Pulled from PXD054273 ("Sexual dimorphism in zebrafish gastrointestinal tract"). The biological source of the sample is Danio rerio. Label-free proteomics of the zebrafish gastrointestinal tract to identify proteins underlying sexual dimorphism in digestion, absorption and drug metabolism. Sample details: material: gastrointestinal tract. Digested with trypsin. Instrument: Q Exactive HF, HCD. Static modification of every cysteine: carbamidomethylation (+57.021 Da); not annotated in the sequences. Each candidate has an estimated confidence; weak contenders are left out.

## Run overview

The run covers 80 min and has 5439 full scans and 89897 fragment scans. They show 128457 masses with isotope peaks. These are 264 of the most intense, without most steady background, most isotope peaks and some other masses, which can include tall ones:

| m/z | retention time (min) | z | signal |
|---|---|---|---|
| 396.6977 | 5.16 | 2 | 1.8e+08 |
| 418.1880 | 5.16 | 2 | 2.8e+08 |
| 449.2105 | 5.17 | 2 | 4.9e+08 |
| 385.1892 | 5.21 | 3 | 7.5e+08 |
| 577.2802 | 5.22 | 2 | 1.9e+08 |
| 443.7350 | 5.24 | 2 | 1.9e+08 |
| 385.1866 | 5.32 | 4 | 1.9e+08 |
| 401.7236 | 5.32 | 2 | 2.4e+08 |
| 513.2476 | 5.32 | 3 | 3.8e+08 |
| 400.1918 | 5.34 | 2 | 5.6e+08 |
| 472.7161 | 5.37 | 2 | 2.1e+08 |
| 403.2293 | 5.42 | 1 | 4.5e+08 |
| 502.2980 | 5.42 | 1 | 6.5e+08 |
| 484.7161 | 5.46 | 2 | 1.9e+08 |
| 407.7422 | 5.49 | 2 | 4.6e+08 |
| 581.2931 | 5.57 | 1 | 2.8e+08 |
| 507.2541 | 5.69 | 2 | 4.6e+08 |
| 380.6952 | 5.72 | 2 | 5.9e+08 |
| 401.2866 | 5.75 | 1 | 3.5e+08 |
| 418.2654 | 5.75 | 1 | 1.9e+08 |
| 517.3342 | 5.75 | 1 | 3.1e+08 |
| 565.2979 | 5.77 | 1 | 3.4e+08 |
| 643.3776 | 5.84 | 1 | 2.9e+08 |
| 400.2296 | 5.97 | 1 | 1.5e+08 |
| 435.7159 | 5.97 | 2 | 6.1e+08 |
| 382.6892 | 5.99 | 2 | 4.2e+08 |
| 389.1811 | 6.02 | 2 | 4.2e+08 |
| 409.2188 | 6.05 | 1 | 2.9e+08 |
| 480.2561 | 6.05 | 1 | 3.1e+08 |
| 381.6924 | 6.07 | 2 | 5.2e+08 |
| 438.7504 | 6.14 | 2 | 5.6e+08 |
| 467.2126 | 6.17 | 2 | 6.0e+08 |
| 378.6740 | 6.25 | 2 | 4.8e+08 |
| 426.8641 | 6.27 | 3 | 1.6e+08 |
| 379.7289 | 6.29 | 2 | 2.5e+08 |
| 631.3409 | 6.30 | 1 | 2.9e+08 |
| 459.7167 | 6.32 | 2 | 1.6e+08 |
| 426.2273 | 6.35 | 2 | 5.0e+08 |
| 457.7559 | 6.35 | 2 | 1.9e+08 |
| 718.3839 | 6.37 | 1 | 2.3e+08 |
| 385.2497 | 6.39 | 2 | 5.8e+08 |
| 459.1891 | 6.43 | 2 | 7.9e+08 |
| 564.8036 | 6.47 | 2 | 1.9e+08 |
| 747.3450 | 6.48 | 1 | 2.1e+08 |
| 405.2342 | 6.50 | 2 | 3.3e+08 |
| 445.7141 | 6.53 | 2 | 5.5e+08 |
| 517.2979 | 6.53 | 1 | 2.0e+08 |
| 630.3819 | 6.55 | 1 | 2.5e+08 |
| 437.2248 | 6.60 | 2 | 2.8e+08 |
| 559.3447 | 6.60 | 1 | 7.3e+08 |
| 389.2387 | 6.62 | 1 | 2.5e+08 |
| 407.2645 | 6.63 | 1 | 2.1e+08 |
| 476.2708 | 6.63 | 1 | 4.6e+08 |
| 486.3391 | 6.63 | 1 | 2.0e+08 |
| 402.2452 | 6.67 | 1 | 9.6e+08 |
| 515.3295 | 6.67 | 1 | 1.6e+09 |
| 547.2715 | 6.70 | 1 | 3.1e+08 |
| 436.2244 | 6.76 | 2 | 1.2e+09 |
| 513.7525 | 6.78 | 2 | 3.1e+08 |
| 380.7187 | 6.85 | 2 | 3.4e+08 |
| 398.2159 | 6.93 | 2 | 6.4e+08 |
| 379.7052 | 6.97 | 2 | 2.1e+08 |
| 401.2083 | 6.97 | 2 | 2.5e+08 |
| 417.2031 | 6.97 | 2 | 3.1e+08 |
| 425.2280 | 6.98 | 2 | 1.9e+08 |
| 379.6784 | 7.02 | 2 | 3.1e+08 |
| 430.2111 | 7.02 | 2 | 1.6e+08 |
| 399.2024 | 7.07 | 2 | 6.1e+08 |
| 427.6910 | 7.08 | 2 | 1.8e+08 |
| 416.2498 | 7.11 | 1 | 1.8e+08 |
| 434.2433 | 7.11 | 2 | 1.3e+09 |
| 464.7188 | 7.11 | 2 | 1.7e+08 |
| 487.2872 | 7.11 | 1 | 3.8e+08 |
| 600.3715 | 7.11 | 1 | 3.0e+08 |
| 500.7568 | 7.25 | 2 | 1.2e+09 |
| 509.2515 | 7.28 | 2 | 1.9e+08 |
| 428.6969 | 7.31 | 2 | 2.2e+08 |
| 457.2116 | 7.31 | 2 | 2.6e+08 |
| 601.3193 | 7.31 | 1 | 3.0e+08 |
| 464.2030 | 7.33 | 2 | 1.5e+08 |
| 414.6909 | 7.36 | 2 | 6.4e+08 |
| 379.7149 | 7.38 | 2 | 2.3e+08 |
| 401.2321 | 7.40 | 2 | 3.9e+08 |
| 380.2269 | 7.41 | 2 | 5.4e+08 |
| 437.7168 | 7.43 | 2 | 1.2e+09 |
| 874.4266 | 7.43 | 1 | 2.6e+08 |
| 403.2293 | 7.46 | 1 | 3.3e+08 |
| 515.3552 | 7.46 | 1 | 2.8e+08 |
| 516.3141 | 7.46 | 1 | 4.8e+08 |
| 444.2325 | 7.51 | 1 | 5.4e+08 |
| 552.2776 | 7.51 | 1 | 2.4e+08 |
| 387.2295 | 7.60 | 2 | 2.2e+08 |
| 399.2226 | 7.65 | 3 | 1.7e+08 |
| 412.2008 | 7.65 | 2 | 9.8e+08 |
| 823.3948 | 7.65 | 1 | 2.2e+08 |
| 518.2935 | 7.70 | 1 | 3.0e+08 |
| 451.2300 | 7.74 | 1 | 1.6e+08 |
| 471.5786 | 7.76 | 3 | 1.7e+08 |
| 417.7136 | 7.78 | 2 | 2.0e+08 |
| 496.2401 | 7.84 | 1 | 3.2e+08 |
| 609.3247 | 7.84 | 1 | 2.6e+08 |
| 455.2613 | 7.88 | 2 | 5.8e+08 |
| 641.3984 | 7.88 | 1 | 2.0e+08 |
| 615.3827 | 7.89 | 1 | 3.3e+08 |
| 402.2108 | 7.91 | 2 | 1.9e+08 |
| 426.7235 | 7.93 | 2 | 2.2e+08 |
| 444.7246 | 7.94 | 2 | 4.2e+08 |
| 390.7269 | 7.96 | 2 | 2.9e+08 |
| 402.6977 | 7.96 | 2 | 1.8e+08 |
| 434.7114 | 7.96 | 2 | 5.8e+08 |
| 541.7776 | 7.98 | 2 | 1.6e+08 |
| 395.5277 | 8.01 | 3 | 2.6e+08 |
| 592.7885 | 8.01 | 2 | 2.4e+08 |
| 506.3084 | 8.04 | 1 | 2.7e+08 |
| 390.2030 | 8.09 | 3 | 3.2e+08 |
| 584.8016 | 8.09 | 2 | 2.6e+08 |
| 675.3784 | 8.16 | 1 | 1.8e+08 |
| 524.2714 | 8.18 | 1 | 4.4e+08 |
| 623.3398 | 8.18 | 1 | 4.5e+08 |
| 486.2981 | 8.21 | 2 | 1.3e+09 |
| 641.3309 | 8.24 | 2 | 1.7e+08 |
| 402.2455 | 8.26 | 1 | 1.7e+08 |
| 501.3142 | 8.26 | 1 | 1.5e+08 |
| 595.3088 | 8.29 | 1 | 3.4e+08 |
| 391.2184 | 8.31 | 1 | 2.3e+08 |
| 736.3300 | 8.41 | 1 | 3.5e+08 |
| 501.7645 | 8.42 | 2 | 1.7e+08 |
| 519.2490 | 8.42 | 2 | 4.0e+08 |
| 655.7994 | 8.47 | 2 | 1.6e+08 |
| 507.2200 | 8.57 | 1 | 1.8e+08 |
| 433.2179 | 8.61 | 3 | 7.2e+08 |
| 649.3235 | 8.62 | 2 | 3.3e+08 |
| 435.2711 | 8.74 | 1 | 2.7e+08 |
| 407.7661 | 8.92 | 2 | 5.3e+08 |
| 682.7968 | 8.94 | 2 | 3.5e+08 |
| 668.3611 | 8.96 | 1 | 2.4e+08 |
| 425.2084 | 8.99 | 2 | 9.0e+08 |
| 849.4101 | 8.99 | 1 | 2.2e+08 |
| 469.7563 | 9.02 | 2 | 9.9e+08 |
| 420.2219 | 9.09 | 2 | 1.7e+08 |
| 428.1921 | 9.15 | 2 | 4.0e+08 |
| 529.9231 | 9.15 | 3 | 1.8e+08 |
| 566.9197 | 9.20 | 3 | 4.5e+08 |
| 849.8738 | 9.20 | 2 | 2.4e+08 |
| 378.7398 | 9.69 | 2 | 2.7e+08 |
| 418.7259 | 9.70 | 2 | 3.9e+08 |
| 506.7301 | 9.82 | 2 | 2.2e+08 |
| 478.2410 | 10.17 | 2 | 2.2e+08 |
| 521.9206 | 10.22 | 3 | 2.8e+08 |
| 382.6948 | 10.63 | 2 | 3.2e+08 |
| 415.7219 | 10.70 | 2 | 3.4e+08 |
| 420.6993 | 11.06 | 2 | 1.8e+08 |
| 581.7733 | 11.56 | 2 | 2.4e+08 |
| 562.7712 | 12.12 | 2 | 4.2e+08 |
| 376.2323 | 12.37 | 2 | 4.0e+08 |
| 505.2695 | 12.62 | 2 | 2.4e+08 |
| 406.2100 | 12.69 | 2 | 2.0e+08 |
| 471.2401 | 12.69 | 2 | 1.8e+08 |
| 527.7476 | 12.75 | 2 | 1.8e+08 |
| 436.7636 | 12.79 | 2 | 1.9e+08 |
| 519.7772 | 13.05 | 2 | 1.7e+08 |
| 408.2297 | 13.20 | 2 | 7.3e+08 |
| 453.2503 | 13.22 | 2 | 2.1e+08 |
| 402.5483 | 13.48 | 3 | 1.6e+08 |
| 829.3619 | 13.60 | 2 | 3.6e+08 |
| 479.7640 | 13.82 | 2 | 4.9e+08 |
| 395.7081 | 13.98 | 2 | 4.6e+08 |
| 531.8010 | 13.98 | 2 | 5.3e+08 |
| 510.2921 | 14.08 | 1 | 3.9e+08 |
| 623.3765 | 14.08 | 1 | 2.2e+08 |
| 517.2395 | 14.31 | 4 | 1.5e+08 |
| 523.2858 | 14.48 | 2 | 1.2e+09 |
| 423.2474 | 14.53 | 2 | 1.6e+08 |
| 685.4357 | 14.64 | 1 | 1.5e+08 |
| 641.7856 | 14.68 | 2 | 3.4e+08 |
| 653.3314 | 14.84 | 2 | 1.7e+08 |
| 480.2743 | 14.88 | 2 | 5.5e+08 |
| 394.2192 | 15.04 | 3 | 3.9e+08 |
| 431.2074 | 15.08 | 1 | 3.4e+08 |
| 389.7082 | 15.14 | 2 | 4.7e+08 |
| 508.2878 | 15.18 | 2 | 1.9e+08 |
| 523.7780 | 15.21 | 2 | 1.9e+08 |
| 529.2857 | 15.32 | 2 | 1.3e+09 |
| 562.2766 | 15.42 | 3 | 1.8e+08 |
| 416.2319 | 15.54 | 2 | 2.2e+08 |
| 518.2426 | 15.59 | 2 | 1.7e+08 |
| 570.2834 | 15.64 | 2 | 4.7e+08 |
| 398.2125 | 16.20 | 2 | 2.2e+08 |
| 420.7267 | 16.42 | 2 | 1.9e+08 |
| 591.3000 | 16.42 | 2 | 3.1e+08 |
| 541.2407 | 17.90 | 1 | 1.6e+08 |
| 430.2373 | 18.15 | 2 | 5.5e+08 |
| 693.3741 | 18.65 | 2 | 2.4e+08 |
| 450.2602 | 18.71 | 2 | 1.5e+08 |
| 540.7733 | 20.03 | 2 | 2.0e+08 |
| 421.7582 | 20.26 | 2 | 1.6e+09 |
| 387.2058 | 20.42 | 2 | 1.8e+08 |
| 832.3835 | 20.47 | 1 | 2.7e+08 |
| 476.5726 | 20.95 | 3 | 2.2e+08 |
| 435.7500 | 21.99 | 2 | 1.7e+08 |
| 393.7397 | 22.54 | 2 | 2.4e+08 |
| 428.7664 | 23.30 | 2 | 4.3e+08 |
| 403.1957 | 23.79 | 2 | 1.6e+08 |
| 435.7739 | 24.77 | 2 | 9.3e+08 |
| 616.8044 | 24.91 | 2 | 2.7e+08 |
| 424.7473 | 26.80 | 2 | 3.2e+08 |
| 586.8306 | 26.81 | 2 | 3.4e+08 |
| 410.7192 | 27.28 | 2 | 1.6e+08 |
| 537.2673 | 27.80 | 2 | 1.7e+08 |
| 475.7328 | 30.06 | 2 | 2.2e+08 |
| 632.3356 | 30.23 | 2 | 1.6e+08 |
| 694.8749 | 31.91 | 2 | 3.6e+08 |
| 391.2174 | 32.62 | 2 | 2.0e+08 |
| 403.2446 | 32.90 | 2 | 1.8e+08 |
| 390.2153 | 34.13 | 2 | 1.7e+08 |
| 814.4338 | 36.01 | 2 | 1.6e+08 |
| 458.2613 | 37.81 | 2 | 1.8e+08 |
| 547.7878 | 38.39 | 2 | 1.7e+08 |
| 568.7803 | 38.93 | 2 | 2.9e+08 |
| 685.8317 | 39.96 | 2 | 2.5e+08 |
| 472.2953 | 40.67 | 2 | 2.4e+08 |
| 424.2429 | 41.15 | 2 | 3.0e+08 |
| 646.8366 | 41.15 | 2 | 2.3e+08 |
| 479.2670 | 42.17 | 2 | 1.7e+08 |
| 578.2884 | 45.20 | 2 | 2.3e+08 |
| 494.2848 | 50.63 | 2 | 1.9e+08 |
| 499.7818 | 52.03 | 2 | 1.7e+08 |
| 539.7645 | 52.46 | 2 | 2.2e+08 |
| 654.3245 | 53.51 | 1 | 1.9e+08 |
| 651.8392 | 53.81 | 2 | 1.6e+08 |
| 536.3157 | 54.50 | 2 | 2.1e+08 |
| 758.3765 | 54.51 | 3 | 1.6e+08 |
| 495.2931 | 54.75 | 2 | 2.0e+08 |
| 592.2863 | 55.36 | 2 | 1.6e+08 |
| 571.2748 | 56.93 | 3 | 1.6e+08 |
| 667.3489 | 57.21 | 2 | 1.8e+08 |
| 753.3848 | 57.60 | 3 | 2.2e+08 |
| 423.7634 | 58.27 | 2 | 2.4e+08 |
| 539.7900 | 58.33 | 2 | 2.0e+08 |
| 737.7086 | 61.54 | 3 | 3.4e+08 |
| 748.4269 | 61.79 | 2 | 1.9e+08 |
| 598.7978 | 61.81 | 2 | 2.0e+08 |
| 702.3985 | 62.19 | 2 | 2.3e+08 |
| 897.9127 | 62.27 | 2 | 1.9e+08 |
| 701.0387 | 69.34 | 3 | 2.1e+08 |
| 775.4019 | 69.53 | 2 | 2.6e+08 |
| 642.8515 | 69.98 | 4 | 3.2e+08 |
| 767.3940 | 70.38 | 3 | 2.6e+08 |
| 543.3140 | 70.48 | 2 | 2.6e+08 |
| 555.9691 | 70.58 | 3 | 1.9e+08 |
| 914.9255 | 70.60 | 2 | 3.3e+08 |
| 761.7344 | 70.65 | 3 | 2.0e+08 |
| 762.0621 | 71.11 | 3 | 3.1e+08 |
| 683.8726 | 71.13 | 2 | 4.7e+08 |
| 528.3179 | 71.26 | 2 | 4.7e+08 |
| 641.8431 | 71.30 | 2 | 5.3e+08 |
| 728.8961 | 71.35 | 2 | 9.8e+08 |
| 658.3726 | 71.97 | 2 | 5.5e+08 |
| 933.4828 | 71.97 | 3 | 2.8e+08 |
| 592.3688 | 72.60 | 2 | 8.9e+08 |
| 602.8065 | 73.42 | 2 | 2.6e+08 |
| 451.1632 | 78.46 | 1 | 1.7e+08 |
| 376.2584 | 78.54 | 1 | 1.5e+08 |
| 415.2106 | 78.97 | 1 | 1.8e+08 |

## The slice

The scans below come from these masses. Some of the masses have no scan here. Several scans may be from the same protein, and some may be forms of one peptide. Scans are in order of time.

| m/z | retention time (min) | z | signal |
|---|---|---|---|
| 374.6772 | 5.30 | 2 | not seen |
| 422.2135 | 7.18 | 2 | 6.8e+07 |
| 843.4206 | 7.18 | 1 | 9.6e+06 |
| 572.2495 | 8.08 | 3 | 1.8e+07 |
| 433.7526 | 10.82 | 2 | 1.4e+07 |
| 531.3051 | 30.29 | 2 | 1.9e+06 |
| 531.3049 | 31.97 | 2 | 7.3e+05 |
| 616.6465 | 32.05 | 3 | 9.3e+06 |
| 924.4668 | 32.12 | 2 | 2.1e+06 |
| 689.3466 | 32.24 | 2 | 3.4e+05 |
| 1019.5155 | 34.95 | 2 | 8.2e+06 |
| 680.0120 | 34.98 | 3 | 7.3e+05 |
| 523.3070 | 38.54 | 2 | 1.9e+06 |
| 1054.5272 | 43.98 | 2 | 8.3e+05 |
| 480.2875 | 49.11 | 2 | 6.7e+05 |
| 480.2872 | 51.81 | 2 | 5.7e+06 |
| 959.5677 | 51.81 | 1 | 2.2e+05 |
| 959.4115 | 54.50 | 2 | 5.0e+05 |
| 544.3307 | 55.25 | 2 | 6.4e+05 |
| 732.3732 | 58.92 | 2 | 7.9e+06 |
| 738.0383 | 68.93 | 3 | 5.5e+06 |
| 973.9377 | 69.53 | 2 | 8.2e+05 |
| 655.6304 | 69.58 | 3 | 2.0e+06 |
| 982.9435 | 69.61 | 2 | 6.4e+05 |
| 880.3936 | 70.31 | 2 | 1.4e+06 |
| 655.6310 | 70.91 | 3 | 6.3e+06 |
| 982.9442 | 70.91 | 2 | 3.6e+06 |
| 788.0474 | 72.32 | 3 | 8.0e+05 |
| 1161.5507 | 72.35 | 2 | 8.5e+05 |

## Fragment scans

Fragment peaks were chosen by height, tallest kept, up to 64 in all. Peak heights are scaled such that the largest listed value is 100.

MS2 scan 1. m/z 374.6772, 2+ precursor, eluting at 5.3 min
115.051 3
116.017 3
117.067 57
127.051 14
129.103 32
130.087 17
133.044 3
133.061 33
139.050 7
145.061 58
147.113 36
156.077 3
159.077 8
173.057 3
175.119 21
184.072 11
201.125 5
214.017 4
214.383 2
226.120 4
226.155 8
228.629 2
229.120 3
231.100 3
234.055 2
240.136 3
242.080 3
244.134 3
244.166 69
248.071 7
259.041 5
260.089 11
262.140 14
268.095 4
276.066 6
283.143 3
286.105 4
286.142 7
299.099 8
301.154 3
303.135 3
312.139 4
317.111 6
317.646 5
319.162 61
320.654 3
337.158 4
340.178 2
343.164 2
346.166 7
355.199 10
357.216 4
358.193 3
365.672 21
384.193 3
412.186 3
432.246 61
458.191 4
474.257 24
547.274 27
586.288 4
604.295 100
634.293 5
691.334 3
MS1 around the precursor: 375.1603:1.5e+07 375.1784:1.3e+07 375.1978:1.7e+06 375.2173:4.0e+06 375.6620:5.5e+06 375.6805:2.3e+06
Peptide: GSGDIGDK
Estimated confidence: 99%
Protein: chitinase (chia.6, F1QJL0)
Fragment annotation: 117.067 is a2, 127.051 is b2-H2O, 129.103 is y1-H2O, 130.087 is y1-NH3, 145.061 is b2, 147.113 is y1, 173.057 is GD internal, 184.072 is b3-H2O, 201.125 is DI-CO internal, 229.120 is DI internal, 242.080 is SGD-H2O internal, 260.089 is SGD internal, 262.140 is y2, 286.142 is GDI internal, 299.099 is b4-H2O, 301.154 is y3-H2O, 317.111 is b4, 319.162 is y3, 337.158 is y7-H2O++, 343.164 is GDIG internal, 346.166 is y7++, 365.672 is precursor-H2O++, 412.186 is b5-H2O, 432.246 is y4, 547.274 is y5, 586.288 is y6-H2O, 604.295 is y6

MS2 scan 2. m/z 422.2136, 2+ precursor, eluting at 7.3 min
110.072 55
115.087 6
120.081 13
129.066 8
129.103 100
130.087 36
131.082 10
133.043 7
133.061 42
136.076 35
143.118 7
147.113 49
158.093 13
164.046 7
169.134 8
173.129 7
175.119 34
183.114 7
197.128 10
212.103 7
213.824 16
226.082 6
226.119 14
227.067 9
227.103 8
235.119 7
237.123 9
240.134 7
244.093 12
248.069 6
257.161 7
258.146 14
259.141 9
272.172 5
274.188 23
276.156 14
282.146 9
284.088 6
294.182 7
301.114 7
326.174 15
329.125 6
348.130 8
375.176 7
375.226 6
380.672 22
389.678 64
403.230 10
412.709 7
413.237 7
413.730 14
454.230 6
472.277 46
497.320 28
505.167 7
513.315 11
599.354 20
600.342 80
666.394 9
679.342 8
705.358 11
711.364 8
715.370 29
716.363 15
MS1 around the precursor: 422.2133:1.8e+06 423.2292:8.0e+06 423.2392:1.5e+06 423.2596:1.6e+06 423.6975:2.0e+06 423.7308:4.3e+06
Peptide: DQGAPVEK
Estimated confidence: 99%
Protein: chitinase (chia.6, F1QJL0)
Fragment annotation: 129.103 is y1-H2O, 130.087 is y1-NH3, 147.113 is y1, 226.082 is b2-H2O, 226.119 is GAP internal, 227.067 is b2-NH3, 244.093 is b2, 258.146 is y2-H2O, 276.156 is y2, 284.088 is b3-NH3, 301.114 is b3, 326.174 is PVE internal, 375.226 is y3, 472.277 is y4, 600.342 is y6, 711.364 is y7-NH3

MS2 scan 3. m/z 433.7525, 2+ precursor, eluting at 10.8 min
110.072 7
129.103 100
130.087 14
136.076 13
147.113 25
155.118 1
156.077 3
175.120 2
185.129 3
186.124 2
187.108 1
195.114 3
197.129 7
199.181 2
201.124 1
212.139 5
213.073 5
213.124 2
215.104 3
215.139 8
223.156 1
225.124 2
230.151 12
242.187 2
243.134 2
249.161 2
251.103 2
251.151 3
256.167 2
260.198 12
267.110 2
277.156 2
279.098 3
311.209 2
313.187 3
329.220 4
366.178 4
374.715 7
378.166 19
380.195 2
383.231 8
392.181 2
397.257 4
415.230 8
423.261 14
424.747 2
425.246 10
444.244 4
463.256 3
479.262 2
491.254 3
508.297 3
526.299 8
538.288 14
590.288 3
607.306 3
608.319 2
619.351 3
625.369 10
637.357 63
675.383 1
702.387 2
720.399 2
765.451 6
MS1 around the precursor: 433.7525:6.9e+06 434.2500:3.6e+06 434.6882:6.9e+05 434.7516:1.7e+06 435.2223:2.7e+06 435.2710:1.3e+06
Peptide: TKVDYLK
Estimated confidence: 95%
Protein: chitinase (chia.6, F1QJL0)
Fragment annotation: 129.103 is y1-H2O, 130.087 is y1-NH3, 136.076 is immonium Y, 147.113 is y1, 187.108 is VD-CO internal, 212.139 is b2-H2O, 213.124 is b2-NH3, 215.104 is VD internal, 230.151 is b2, 242.187 is y2-H2O, 249.161 is YL-CO internal, 251.103 is DY-CO internal, 260.198 is y2, 277.156 is YL internal, 279.098 is DY internal, 311.209 is b3-H2O, 329.220 is b3, 374.715 is y6-NH3++, 378.166 is VDY internal, 383.231 is y6++, 392.181 is DYL internal, 423.261 is y3, 424.747 is precursor-H2O++, 444.244 is b4, 491.254 is VDYL internal, 538.288 is y4, 590.288 is b5-NH3, 607.306 is b5, 619.351 is y5-H2O, 637.357 is y5, 702.387 is b6-H2O, 720.399 is b6, 765.451 is y6

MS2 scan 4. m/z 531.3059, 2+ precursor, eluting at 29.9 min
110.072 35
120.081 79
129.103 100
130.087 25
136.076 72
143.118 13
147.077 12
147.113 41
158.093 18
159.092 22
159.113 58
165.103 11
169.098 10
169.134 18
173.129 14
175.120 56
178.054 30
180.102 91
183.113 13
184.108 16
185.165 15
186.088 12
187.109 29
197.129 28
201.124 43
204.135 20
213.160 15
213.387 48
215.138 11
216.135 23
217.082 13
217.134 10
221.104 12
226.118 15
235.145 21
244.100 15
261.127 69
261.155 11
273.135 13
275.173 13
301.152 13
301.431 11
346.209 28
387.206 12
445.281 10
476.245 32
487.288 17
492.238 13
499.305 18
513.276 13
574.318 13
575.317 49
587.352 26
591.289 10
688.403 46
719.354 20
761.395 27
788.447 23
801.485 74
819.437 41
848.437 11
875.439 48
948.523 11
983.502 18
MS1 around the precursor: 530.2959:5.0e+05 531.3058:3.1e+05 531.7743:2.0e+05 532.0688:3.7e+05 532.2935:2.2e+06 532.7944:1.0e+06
Peptide: LM(ox)LTAAVAAGK
Estimated confidence: 99%
Protein: chitinase (chia.6, F1QJL0)
Fragment annotation: 129.103 is y1-H2O, 130.087 is y1-NH3, 147.113 is y1, 187.109 is y2-NH3, 197.129 is b2-CH4SO, 204.135 is y2, 261.127 is b2, 275.173 is y3, 346.209 is y4, 445.281 is y5, 499.305 is precursor-CH4SO++, 587.352 is y7, 688.403 is y8, 801.485 is y9, 948.523 is y10

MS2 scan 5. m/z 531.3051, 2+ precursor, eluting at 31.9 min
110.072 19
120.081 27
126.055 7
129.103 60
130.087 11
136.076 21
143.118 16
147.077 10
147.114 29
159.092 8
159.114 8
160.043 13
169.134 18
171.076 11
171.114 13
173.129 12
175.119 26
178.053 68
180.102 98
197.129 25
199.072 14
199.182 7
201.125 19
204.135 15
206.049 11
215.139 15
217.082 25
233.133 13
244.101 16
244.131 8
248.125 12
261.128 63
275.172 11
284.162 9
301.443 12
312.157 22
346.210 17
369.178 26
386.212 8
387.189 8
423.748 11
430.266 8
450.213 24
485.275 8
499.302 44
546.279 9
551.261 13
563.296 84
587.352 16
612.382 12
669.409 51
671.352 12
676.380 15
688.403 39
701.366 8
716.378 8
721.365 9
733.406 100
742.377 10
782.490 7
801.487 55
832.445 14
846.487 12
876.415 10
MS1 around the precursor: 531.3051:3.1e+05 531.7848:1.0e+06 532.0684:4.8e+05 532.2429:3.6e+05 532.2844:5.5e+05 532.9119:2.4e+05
Same precursor as scan 4, but 2 min later. Shared peaks include scan 4's b2, y1, y2, y3, y4, y7, y8 and y9.
Peptide: LM(ox)LTAAVAAGK
Estimated confidence: 99%
Protein: chitinase (chia.6, F1QJL0)
Fragment annotation: 129.103 is y1-H2O, 130.087 is y1-NH3, 147.114 is y1, 197.129 is b2-CH4SO, 204.135 is y2, 233.133 is a2, 261.128 is b2, 275.172 is y3, 346.210 is y4, 587.352 is y7, 688.403 is y8, 801.487 is y9
Probably co-isolated: ESIGILM(ox)QR, charge 2, m/z 531.78; its peaks: 175.119 is y1, 217.082 is b2, 387.189 is b4, 450.213 is y3, 563.296 is y4, 676.380 is y5, 733.406 is y6, 846.487 is y7

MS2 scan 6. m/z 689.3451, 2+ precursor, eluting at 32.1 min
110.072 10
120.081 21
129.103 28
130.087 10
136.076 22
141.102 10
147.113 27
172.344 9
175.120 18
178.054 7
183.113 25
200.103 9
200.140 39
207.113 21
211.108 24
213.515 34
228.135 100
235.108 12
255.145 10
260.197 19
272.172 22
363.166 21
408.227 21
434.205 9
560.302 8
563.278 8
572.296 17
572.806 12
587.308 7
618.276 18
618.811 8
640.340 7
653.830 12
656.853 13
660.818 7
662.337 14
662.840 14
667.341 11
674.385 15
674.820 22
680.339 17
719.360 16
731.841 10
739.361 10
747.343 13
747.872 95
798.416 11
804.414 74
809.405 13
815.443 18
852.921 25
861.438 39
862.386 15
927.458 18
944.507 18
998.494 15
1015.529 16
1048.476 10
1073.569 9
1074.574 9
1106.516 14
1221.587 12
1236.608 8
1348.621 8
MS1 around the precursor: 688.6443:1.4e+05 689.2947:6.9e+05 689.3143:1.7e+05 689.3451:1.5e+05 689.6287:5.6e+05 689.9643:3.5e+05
Peptide: AYQAESAATGRPR
Estimated confidence: 99%
Protein: chitinase (chia.6, F1QJL0)
Fragment annotation: 136.076 is immonium Y, 175.120 is y1, 207.113 is a2, 235.108 is b2, 255.145 is y2-NH3, 272.172 is y2, 363.166 is b3, 408.227 is y8++, 434.205 is b4, 572.296 is y11++, 653.830 is y12++, 680.339 is precursor-H2O++, 798.416 is y8-NH3, 815.443 is y8, 927.458 is y9-NH3, 998.494 is y10-NH3, 1015.529 is y10, 1106.516 is b11

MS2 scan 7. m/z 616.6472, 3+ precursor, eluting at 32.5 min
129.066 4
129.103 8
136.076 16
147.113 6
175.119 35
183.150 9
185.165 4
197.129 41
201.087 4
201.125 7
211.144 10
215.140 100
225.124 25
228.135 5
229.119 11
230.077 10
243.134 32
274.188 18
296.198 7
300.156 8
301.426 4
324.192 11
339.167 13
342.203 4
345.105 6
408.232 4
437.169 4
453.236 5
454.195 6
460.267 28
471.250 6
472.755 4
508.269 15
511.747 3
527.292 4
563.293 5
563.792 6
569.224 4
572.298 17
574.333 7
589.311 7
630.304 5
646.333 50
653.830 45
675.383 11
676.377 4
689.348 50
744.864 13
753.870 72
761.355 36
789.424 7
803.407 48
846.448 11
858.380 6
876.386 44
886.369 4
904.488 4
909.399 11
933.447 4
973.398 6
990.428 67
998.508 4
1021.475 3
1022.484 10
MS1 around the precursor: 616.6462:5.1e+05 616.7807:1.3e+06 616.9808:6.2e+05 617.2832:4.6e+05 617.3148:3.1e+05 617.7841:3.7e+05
Compared with scan 6, this peptide measures about 470.24 Da heavier. The peaks in common include scan 6's y1, y8++, y11++ and y12++.
Peptide: ELVEAYQAESAATGRPR
Estimated confidence: 99%
Protein: chitinase (chia.6, F1QJL0)
Fragment annotation: 136.076 is immonium Y, 175.119 is y1, 201.087 is EA internal, 201.125 is VE-CO internal, 215.140 is a2, 225.124 is b2-H2O, 229.119 is VE internal, 243.134 is b2, 300.156 is VEA internal, 324.192 is b3-H2O, 342.203 is b3, 408.232 is y8++, 453.236 is b4-H2O, 471.250 is b4, 472.755 is y9++, 508.269 is y10++, 563.293 is y11-H2O++, 563.792 is y11-H2O++ iso1, 572.298 is y11++, 653.830 is y12++, 689.348 is y13++, 744.864 is y14-H2O++, 753.870 is y14++, 803.407 is y15++, 998.508 is y10-NH3
Probably co-isolated: ELNDDGEWVR, charge 2, m/z 616.78; its peaks: 274.188 is y2, 460.267 is y3, 589.311 is y4, 646.333 is y5, 761.355 is y6, 876.386 is y7, 990.428 is y8

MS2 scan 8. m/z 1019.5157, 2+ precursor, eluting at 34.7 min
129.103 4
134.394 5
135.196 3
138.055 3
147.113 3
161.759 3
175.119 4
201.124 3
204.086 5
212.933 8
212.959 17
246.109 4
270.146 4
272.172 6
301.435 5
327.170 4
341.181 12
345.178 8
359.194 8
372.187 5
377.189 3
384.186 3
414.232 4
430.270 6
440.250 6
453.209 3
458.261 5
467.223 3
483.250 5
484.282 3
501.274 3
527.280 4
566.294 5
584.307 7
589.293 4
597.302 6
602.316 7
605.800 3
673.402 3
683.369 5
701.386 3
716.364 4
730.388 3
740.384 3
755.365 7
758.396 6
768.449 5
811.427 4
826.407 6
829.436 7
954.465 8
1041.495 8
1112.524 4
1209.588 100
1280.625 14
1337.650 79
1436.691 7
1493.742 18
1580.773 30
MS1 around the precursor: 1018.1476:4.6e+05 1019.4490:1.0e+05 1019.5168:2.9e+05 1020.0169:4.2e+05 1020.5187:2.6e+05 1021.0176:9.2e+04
Peptide: LSSAVSGVGAPASGAASAGTYTR
Estimated confidence: 99%
Protein: chitinase (chia.6, F1QJL0)
Fragment annotation: 175.119 is y1, 201.124 is b2, 246.109 is SSA internal, 270.146 is b3-H2O, 327.170 is APAS internal, 341.181 is b4-H2O, 345.178 is SSAV internal, 359.194 is b4, 384.186 is PASGA internal, 430.270 is a5, 440.250 is b5-H2O, 458.261 is b5, 527.280 is b6-H2O, 584.307 is b7-H2O, 597.302 is y5, 602.316 is b7, 683.369 is b8-H2O, 701.386 is b8, 740.384 is b9-H2O, 755.365 is y7, 758.396 is b9, 811.427 is b10-H2O, 826.407 is y8, 829.436 is b10, 954.465 is y10, 1041.495 is y11, 1112.524 is y12, 1209.588 is y13, 1280.625 is y14, 1337.650 is y15, 1493.742 is y17, 1580.773 is y18

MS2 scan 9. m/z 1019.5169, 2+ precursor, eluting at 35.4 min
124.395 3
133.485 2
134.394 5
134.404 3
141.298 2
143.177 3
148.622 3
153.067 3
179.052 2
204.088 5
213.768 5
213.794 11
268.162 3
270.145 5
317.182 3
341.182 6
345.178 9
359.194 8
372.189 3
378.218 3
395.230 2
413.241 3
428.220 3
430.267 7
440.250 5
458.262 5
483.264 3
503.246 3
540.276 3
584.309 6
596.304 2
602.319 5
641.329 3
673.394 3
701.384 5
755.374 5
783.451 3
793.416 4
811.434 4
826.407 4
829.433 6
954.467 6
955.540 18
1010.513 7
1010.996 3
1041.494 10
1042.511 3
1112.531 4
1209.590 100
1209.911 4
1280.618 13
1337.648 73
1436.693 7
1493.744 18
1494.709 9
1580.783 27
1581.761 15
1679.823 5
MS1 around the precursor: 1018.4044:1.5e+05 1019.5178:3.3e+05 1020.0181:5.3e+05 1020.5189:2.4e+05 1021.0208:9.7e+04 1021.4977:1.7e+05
Same precursor as scan 8. Recurring here: that scan's y10, y11, y12, y13, y14, y15, y17 and y18.
Peptide: LSSAVSGVGAPASGAASAGTYTR
Estimated confidence: 99%
Protein: chitinase (chia.6, F1QJL0)
Fragment annotation: 270.145 is b3-H2O, 341.182 is b4-H2O, 345.178 is SSAV internal, 359.194 is b4, 430.267 is a5, 440.250 is b5-H2O, 458.262 is b5, 540.276 is y4, 584.309 is b7-H2O, 602.319 is b7, 701.384 is b8, 755.374 is y7, 811.434 is b10-H2O, 826.407 is y8, 829.433 is b10, 954.467 is y10, 1010.513 is precursor-H2O++, 1010.996 is precursor-NH3++, 1041.494 is y11, 1112.531 is y12, 1209.590 is y13, 1280.618 is y14, 1337.648 is y15, 1436.693 is y16, 1493.744 is y17, 1580.783 is y18, 1581.761 is b20-H2O, 1679.823 is y19

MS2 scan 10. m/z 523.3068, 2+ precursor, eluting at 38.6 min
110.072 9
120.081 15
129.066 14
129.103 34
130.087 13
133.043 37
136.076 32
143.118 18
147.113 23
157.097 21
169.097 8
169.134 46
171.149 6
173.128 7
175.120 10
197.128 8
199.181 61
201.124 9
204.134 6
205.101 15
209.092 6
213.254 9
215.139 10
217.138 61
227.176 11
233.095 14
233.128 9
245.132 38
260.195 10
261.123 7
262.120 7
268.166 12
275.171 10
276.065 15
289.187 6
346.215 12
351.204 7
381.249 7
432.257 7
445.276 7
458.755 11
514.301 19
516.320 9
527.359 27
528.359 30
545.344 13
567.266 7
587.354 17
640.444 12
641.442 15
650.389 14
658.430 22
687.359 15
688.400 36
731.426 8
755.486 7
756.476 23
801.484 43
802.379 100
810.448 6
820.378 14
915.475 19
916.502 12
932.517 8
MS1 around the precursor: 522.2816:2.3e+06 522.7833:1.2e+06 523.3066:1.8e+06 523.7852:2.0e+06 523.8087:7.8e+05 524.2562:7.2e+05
Relative to scan 5, this peptide measures about 16.00 Da lighter. Shared peaks include that scan's y1, y2, y3, y4, y7, y8 and y9. Moved by the same mass: that scan's b2 to 245.132.
Peptide: LMLTAAVAAGK
Estimated confidence: 99%
Protein: chitinase (chia.6, F1QJL0)
Fragment annotation: 129.103 is y1-H2O, 130.087 is y1-NH3, 147.113 is y1, 204.134 is y2, 217.138 is a2, 245.132 is b2, 275.171 is y3, 346.215 is y4, 445.276 is y5, 514.301 is precursor-H2O++, 516.320 is y6, 587.354 is y7, 688.400 is y8, 801.484 is y9, 932.517 is y10

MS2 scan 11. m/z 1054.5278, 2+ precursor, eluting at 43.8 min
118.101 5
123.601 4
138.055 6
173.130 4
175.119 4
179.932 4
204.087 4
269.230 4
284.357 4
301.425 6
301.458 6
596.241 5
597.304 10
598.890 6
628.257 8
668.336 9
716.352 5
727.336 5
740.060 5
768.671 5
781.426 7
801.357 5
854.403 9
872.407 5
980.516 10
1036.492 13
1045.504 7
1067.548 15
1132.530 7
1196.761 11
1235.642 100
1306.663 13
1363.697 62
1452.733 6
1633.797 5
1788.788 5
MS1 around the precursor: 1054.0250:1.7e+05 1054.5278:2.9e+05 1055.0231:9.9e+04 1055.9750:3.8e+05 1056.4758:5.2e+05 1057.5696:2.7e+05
Peptide: LSSADNGVGAPASGAALAGTYTR at M+1
Estimated confidence: 90%
Protein: a variant or close relative of chitinase (chia.6, F1QJL0)
Fragment annotation: 173.130 is a2, 175.119 is y1, 597.304 is y5, 628.257 is b7-NH3, 668.336 is y6, 727.336 is b8-NH3, 781.426 is y7, 854.403 is b10-H2O, 872.407 is b10, 980.516 is y10, 1045.504 is precursor-NH3++, 1067.548 is y11, 1235.642 is y13, 1306.663 is y14, 1363.697 is y15

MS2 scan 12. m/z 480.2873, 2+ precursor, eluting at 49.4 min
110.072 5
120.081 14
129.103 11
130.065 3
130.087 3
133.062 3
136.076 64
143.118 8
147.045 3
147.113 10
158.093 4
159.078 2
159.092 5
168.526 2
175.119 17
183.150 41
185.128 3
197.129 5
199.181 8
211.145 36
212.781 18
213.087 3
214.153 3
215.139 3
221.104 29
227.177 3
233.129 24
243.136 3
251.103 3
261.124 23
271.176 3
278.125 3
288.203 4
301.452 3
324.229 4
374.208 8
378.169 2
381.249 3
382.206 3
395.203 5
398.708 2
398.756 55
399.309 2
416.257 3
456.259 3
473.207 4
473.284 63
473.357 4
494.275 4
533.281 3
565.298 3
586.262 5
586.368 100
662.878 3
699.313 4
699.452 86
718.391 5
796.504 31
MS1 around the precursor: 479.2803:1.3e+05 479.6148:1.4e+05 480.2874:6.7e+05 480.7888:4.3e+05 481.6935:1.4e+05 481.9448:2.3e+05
Peptide: YPLIGQLR
Estimated confidence: 99%
Protein: chitinase (chia.6, F1QJL0)
Fragment annotation: 136.076 is immonium Y, 158.093 is y1-NH3, 175.119 is y1, 183.150 is PL-CO internal, 199.181 is LI-CO internal, 211.145 is PL internal, 227.177 is LI internal, 233.129 is a2, 261.124 is b2, 271.176 is y2-NH3, 288.203 is y2, 324.229 is PLI internal, 374.208 is b3, 381.249 is PLIG internal, 398.756 is y7++, 456.259 is y4-NH3, 473.284 is y4, 586.368 is y5, 699.452 is y6, 796.504 is y7

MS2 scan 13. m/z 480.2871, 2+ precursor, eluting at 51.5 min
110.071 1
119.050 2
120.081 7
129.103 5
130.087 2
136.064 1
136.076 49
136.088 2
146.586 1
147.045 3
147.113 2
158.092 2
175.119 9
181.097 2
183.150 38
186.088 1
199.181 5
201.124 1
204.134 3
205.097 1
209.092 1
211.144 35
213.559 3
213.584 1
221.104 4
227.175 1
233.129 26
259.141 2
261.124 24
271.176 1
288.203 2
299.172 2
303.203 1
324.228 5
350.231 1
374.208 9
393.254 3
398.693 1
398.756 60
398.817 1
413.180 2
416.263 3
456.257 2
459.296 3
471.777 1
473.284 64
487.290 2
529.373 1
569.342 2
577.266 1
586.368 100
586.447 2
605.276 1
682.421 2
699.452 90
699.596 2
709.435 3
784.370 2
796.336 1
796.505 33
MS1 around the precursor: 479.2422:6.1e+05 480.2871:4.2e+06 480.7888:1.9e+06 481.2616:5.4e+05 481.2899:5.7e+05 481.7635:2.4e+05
The same precursor as scan 12, but 2 min later. Recurring here: scan 12's b3, y1, y2, y4, y5, y6, y7 and y7++.
Peptide: YPLIGQLR
Estimated confidence: 99%
Protein: chitinase (chia.6, F1QJL0)
Fragment annotation: 136.076 is immonium Y, 158.092 is y1-NH3, 175.119 is y1, 183.150 is PL-CO internal, 186.088 is GQ internal, 199.181 is LI-CO internal, 211.144 is PL internal, 227.175 is LI internal, 233.129 is a2, 261.124 is b2, 271.176 is y2-NH3, 288.203 is y2, 299.172 is IGQ internal, 324.228 is PLI internal, 350.231 is y6++, 374.208 is b3, 398.756 is y7++, 416.263 is y3, 456.257 is y4-NH3, 459.296 is a4, 471.777 is precursor-NH3++, 473.284 is y4, 487.290 is b4, 569.342 is y5-NH3, 586.368 is y5, 682.421 is y6-NH3, 699.452 is y6, 796.505 is y7

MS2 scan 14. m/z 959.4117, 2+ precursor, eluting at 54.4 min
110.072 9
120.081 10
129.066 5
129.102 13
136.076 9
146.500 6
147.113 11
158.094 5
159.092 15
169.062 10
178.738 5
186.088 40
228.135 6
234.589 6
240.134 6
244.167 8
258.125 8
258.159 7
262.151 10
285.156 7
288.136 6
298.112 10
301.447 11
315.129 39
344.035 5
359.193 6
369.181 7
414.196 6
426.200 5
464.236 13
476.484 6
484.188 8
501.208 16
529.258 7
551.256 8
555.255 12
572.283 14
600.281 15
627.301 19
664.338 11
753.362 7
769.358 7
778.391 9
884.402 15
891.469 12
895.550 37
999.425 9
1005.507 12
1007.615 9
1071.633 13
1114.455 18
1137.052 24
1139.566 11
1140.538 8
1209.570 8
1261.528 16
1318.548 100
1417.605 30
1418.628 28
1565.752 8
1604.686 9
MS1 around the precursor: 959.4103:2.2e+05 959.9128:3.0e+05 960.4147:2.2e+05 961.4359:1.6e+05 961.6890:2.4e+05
Peptide: GQEWVGFDDQESYETK
Estimated confidence: 98%
Protein: a variant or close relative of chitinase (chia.6, F1QJL0)
Fragment annotation: 120.081 is immonium F, 129.102 is y1-H2O, 136.076 is immonium Y, 147.113 is y1, 158.094 is a2, 159.092 is immonium W, 169.062 is b2-NH3, 186.088 is b2, 315.129 is b3, 359.193 is y3-H2O, 484.188 is b4-NH3, 501.208 is b4, 572.283 is a5, 600.281 is b5, 627.301 is y5, 884.402 is y7, 999.425 is y8, 1114.455 is y9, 1261.528 is y10, 1318.548 is y11, 1417.605 is y12

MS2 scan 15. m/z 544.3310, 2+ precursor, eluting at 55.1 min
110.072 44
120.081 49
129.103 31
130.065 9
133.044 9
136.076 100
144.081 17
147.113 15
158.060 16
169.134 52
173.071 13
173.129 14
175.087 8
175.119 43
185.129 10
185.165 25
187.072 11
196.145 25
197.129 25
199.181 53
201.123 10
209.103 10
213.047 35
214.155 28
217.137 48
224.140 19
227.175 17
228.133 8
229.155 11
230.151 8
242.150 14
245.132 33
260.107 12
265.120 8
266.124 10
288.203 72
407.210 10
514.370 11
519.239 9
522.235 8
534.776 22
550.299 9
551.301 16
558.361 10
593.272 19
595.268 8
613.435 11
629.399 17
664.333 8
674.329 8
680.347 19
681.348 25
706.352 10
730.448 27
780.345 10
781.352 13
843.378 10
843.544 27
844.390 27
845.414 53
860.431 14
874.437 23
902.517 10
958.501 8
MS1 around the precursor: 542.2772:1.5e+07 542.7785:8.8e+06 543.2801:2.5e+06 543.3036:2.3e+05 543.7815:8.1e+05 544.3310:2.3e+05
Peptide: LMLTAAVAAVK
Estimated confidence: 90%
Protein: a variant or close relative of chitinase (chia.6, F1QJL0)
Fragment annotation: 129.103 is y1-H2O, 147.113 is y1, 217.137 is a2, 229.155 is y2-NH3, 245.132 is b2, 558.361 is y6, 629.399 is y7, 730.448 is y8

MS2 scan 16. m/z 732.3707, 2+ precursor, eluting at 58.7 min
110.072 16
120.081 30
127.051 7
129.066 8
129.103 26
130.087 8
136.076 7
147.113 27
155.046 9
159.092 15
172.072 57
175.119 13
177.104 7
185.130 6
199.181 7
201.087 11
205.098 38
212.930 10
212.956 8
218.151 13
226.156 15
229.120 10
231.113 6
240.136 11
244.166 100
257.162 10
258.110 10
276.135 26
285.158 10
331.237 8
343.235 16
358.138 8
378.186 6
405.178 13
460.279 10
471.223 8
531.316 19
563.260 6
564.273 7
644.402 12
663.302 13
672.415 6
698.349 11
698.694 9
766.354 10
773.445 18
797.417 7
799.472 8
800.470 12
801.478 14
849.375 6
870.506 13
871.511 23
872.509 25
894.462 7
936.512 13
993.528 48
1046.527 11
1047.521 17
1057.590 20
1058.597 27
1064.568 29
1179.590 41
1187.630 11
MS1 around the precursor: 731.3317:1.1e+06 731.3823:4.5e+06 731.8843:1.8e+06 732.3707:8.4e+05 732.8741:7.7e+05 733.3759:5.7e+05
Peptide: GNIDAGYEIAEIAK
Estimated confidence: 99%
Protein: chitinase (chia.6, F1QJL0)
Fragment annotation: 129.103 is y1-H2O, 130.087 is y1-NH3, 136.076 is immonium Y, 147.113 is y1, 155.046 is b2-NH3, 172.072 is b2, 218.151 is y2, 257.162 is a3, 285.158 is b3, 331.237 is y3, 460.279 is y4, 471.223 is b5, 531.316 is y5, 644.402 is y6, 773.445 is y7, 936.512 is y8, 993.528 is y9, 1064.568 is y10, 1179.590 is y11
Probably co-isolated: FGAEWAQNTIVPK, charge 2, m/z 730.88; its peaks: 205.098 is b2, 244.166 is y2, 276.135 is b3, 343.235 is y3, 405.178 is b4, 799.472 is y7, 870.506 is y8

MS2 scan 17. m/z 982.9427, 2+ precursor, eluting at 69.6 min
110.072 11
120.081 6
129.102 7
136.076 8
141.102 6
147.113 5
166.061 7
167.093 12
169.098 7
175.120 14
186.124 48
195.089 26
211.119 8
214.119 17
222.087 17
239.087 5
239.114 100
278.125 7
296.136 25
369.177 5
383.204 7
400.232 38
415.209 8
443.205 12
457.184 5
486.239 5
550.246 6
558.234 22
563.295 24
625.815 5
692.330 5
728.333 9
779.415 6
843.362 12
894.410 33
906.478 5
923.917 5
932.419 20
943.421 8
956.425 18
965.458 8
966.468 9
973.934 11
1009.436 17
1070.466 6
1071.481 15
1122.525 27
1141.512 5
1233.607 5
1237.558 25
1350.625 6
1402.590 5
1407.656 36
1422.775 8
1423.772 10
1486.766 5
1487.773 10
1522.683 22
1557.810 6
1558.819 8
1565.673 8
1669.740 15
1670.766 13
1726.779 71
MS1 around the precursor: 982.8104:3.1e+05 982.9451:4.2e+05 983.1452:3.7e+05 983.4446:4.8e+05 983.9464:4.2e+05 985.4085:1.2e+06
Peptide: THGFDGLDLDWEYPGSR
Estimated confidence: 99%
Protein: chitinase (chia.6, F1QJL0)
Fragment annotation: 110.072 is immonium H, 120.081 is immonium F, 136.076 is immonium Y, 167.093 is HG-CO internal, 175.120 is y1, 195.089 is HG internal, 211.119 is a2, 239.114 is b2, 278.125 is b3-H2O, 296.136 is b3, 415.209 is a4, 443.205 is b4, 457.184 is HGFD internal, 558.234 is b5, 728.333 is b7, 843.362 is b8, 894.410 is y7, 923.917 is y16-NH3++, 932.419 is y16++, 973.934 is precursor-H2O++, 1009.436 is y8, 1071.481 is b10, 1122.525 is y9, 1237.558 is y10, 1350.625 is y11, 1407.656 is y12, 1522.683 is y13, 1669.740 is y14, 1726.779 is y15

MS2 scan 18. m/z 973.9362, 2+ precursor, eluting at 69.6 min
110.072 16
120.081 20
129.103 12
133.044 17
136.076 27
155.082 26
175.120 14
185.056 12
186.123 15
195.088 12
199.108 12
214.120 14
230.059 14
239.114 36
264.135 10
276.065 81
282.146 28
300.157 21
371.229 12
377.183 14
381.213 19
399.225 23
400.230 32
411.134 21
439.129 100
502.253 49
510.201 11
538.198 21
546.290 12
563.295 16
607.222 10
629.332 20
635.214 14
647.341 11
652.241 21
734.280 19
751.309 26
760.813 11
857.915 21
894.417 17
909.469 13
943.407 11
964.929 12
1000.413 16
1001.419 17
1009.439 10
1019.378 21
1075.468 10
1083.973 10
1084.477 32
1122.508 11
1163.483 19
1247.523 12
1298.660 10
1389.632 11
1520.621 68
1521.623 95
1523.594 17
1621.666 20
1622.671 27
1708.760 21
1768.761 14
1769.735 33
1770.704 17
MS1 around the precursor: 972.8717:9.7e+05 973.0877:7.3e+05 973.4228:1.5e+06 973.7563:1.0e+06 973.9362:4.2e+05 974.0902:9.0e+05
Peptide: THGFDGLD(-h2o)LDWEYPGSR
Estimated confidence: 35%
Close rivals: THGFD(-h2o)GLDLDWEYPGSR (5%); other (60%)
The doubt is over which residue is modified.
Protein: chitinase (chia.6, F1QJL0), if the peptide is right
Fragment annotation, taking the likeliest candidate: 110.072 is immonium H, 120.081 is immonium F, 136.076 is immonium Y, 175.120 is y1, 239.114 is b2, 894.417 is y7, 964.929 is precursor-H2O++, 1009.439 is y8, 1122.508 is y9, 1389.632 is y12, 1708.760 is y15

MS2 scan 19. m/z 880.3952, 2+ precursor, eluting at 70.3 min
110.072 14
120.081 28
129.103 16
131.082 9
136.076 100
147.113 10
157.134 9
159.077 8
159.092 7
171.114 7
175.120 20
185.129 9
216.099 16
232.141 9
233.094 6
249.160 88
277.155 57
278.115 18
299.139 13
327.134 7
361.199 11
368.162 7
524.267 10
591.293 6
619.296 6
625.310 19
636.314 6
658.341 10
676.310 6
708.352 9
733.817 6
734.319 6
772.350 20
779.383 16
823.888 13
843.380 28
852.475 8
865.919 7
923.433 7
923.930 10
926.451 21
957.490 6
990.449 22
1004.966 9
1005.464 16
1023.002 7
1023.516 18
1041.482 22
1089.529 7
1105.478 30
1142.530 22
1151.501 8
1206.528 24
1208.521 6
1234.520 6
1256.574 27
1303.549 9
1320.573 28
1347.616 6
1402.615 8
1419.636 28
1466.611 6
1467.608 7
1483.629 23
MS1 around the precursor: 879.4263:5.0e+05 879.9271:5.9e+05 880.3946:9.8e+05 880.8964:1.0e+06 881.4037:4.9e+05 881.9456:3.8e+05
Peptide: IYYNTDFAM(ox)TYWR
Estimated confidence: 99%
Protein: chitinase (chia.6, F1QJL0)
Fragment annotation: 120.081 is immonium F, 136.076 is immonium Y, 159.092 is immonium W, 175.120 is y1, 216.099 is NT internal, 249.160 is a2, 277.155 is b2, 278.115 is YN internal, 299.139 is YY-CO internal, 327.134 is YY internal, 361.199 is y2, 524.267 is y3, 625.310 is y4, 708.352 is y5-CH4SO, 733.817 is y11-NH3++, 734.319 is y11-NH3++ iso1, 772.350 is y5, 779.383 is y6-CH4SO, 843.380 is y6, 926.451 is y7-CH4SO, 990.449 is y7, 1041.482 is y8-CH4SO, 1105.478 is y8, 1142.530 is y9-CH4SO, 1206.528 is y9, 1256.574 is y10-CH4SO, 1303.549 is y10-NH3, 1320.573 is y10, 1419.636 is y11-CH4SO, 1466.611 is y11-NH3, 1467.608 is y11-NH3 iso1, 1483.629 is y11

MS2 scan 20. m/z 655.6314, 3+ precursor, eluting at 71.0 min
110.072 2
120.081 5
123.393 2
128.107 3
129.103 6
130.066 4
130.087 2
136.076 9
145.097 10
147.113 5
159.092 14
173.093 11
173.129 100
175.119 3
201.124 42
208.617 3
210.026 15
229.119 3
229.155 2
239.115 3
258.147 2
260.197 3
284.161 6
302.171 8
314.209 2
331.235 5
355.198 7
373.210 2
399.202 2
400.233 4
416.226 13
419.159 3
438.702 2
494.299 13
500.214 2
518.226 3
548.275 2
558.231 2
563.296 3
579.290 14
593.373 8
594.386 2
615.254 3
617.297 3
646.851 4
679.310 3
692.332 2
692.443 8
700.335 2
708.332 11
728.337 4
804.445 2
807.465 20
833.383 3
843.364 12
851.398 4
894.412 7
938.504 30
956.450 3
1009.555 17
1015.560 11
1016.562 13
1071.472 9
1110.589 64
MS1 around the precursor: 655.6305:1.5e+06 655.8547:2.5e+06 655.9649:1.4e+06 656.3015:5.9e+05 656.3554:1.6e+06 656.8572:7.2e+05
Same neutral mass as scan 17, in a different charge state. Shared peaks include scan 17's b2, b5, b7, b8, b10, y1 and y7.
Peptide: THGFDGLDLDWEYPGSR
Estimated confidence: 99%
Protein: chitinase (chia.6, F1QJL0)
Fragment annotation: 110.072 is immonium H, 120.081 is immonium F, 136.076 is immonium Y, 159.092 is immonium W, 175.119 is y1, 208.617 is y4++, 239.115 is b2, 399.202 is y4-NH3, 416.226 is y4, 438.702 is y7-H2O++, 558.231 is b5, 579.290 is y5, 615.254 is b6, 708.332 is y6, 728.337 is b7, 843.364 is b8, 894.412 is y7, 956.450 is b9, 1071.472 is b10
Probably co-isolated: TVTAMDVVYALK, charge 2, m/z 655.85; its peaks: 147.113 is y1, 201.124 is b2, 260.197 is y2, 302.171 is b3, 331.235 is y3, 373.210 is b4, 494.299 is y4, 807.465 is y7, 938.504 is y8, 1110.589 is y10

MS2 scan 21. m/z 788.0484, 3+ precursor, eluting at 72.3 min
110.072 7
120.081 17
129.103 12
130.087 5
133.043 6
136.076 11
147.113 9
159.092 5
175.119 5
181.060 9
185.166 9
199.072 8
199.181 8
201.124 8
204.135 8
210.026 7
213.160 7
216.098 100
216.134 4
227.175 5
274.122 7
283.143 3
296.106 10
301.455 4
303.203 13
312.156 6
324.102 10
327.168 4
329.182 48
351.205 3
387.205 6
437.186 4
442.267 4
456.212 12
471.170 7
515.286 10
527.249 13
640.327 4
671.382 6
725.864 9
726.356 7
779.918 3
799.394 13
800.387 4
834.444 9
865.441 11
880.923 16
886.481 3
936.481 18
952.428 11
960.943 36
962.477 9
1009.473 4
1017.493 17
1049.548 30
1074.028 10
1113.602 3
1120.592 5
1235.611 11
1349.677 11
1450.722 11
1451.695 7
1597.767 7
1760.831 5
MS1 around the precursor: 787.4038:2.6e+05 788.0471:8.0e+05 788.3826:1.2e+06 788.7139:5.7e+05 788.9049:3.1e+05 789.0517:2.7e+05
Peptide: SQLICYFTNWSQYRPDVGK
Estimated confidence: 99%
Protein: a variant or close relative of chitinase (chia.6, F1QJL0)
Fragment annotation: 120.081 is immonium F, 129.103 is y1-H2O, 130.087 is y1-NH3, 133.043 is immonium C(cam), 136.076 is immonium Y, 147.113 is y1, 159.092 is immonium W, 199.072 is b2-NH3, 199.181 is LI-CO internal, 204.135 is y2, 216.098 is b2, 227.175 is LI internal, 274.122 is IC internal, 296.106 is CY-CO internal, 303.203 is y3, 312.156 is b3-NH3, 324.102 is CY internal, 329.182 is b3, 387.205 is LIC internal, 437.186 is ICY internal, 442.267 is b4, 471.170 is CYF internal, 515.286 is y5, 671.382 is y6, 725.864 is y12++, 799.394 is y13++, 834.444 is y7, 880.923 is y14++, 952.428 is y15-NH3++, 960.943 is y15++, 1017.493 is y16++, 1049.548 is y9, 1074.028 is y17++, 1235.611 is y10, 1349.677 is y11, 1450.722 is y12, 1597.767 is y13, 1760.831 is y14

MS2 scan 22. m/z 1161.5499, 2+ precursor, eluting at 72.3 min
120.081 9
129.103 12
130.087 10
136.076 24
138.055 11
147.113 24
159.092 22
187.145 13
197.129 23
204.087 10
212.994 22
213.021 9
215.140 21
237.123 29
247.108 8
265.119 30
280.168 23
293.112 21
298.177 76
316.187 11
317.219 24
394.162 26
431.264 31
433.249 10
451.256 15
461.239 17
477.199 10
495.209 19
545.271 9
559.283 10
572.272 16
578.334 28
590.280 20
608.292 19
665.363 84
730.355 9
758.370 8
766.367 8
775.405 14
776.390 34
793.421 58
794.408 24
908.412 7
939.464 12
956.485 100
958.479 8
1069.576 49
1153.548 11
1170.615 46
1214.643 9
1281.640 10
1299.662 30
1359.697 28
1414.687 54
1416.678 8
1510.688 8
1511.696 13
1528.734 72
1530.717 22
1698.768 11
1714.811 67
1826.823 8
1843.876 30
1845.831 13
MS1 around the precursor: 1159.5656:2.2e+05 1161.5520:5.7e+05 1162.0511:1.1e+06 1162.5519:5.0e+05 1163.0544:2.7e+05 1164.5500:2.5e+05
Peptide: LTTYEWNDETLYQSFNGLK
Estimated confidence: 99%
Protein: chitinase (chia.6, F1QJL0)
Fragment annotation: 120.081 is immonium F, 129.103 is y1-H2O, 130.087 is y1-NH3, 136.076 is immonium Y, 147.113 is y1, 159.092 is immonium W, 187.145 is a2, 197.129 is b2-H2O, 215.140 is b2, 237.123 is TY-CO internal, 247.108 is TY-H2O internal, 265.119 is TY internal, 293.112 is YE internal, 298.177 is b3-H2O, 316.187 is b3, 317.219 is y3, 394.162 is TYE internal, 431.264 is y4, 461.239 is b4-H2O, 495.209 is TTYE internal, 578.334 is y5, 590.280 is b5-H2O, 608.292 is b5, 665.363 is y6, 775.405 is y7-H2O, 776.390 is y7-NH3, 793.421 is y7, 908.412 is b7, 939.464 is y8-NH3, 956.485 is y8, 1069.576 is y9, 1170.615 is y10, 1281.640 is y11-H2O, 1299.662 is y11, 1414.687 is y12, 1528.734 is y13, 1714.811 is y14, 1826.823 is y15-NH3

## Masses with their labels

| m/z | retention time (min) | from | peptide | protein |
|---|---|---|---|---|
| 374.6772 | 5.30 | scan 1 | GSGDIGDK | chia.6 |
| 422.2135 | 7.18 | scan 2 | DQGAPVEK | chia.6 |
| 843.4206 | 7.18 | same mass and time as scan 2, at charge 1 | DQGAPVEK | chia.6 |
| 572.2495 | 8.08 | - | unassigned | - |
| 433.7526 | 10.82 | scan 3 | TKVDYLK | chia.6 |
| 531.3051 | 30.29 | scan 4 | LM(ox)LTAAVAAGK | chia.6 |
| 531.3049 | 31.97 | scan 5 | LM(ox)LTAAVAAGK | chia.6 |
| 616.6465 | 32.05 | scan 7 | ELVEAYQAESAATGRPR | chia.6 |
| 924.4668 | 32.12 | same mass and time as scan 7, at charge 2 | ELVEAYQAESAATGRPR | chia.6 |
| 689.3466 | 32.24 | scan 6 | AYQAESAATGRPR | chia.6 |
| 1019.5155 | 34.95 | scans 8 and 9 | LSSAVSGVGAPASGAASAGTYTR | chia.6 |
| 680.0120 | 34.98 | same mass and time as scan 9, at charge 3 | LSSAVSGVGAPASGAASAGTYTR | chia.6 |
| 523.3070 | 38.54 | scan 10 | LMLTAAVAAGK | chia.6 |
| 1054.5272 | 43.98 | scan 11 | LSSADNGVGAPASGAALAGTYTR at M+1 | a variant or close relative of chia.6 |
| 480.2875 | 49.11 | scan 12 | YPLIGQLR | chia.6 |
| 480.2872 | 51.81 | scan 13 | YPLIGQLR | chia.6 |
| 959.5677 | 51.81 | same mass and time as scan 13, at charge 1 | YPLIGQLR | chia.6 |
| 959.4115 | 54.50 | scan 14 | GQEWVGFDDQESYETK | a variant or close relative of chia.6 |
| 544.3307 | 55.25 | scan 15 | LMLTAAVAAVK | a variant or close relative of chia.6 |
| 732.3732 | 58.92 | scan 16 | GNIDAGYEIAEIAK | chia.6 |
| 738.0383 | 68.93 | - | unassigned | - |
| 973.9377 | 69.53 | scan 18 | THGFDGLD(-h2o)LDWEYPGSR (only a guess) | chia.6, if the peptide is right |
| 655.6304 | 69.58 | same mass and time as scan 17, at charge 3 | THGFDGLDLDWEYPGSR | chia.6 |
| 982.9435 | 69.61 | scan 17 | THGFDGLDLDWEYPGSR | chia.6 |
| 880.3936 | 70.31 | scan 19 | IYYNTDFAM(ox)TYWR | chia.6 |
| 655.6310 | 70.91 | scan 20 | THGFDGLDLDWEYPGSR | chia.6 |
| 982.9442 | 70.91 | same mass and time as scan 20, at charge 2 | THGFDGLDLDWEYPGSR | chia.6 |
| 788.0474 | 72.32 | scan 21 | SQLICYFTNWSQYRPDVGK | a variant or close relative of chia.6 |
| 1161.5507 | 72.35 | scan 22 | LTTYEWNDETLYQSFNGLK | chia.6 |

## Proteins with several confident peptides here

- Scans 1, 2, 3, 4, 5, 6, 7, 8, 9, 10, 11, 12, 13, 14, 15, 16, 17, 19, 20, 21 and 22: 16 peptides of chitinase (chia.6, F1QJL0) or of its close relatives. Scan 18 may belong here too.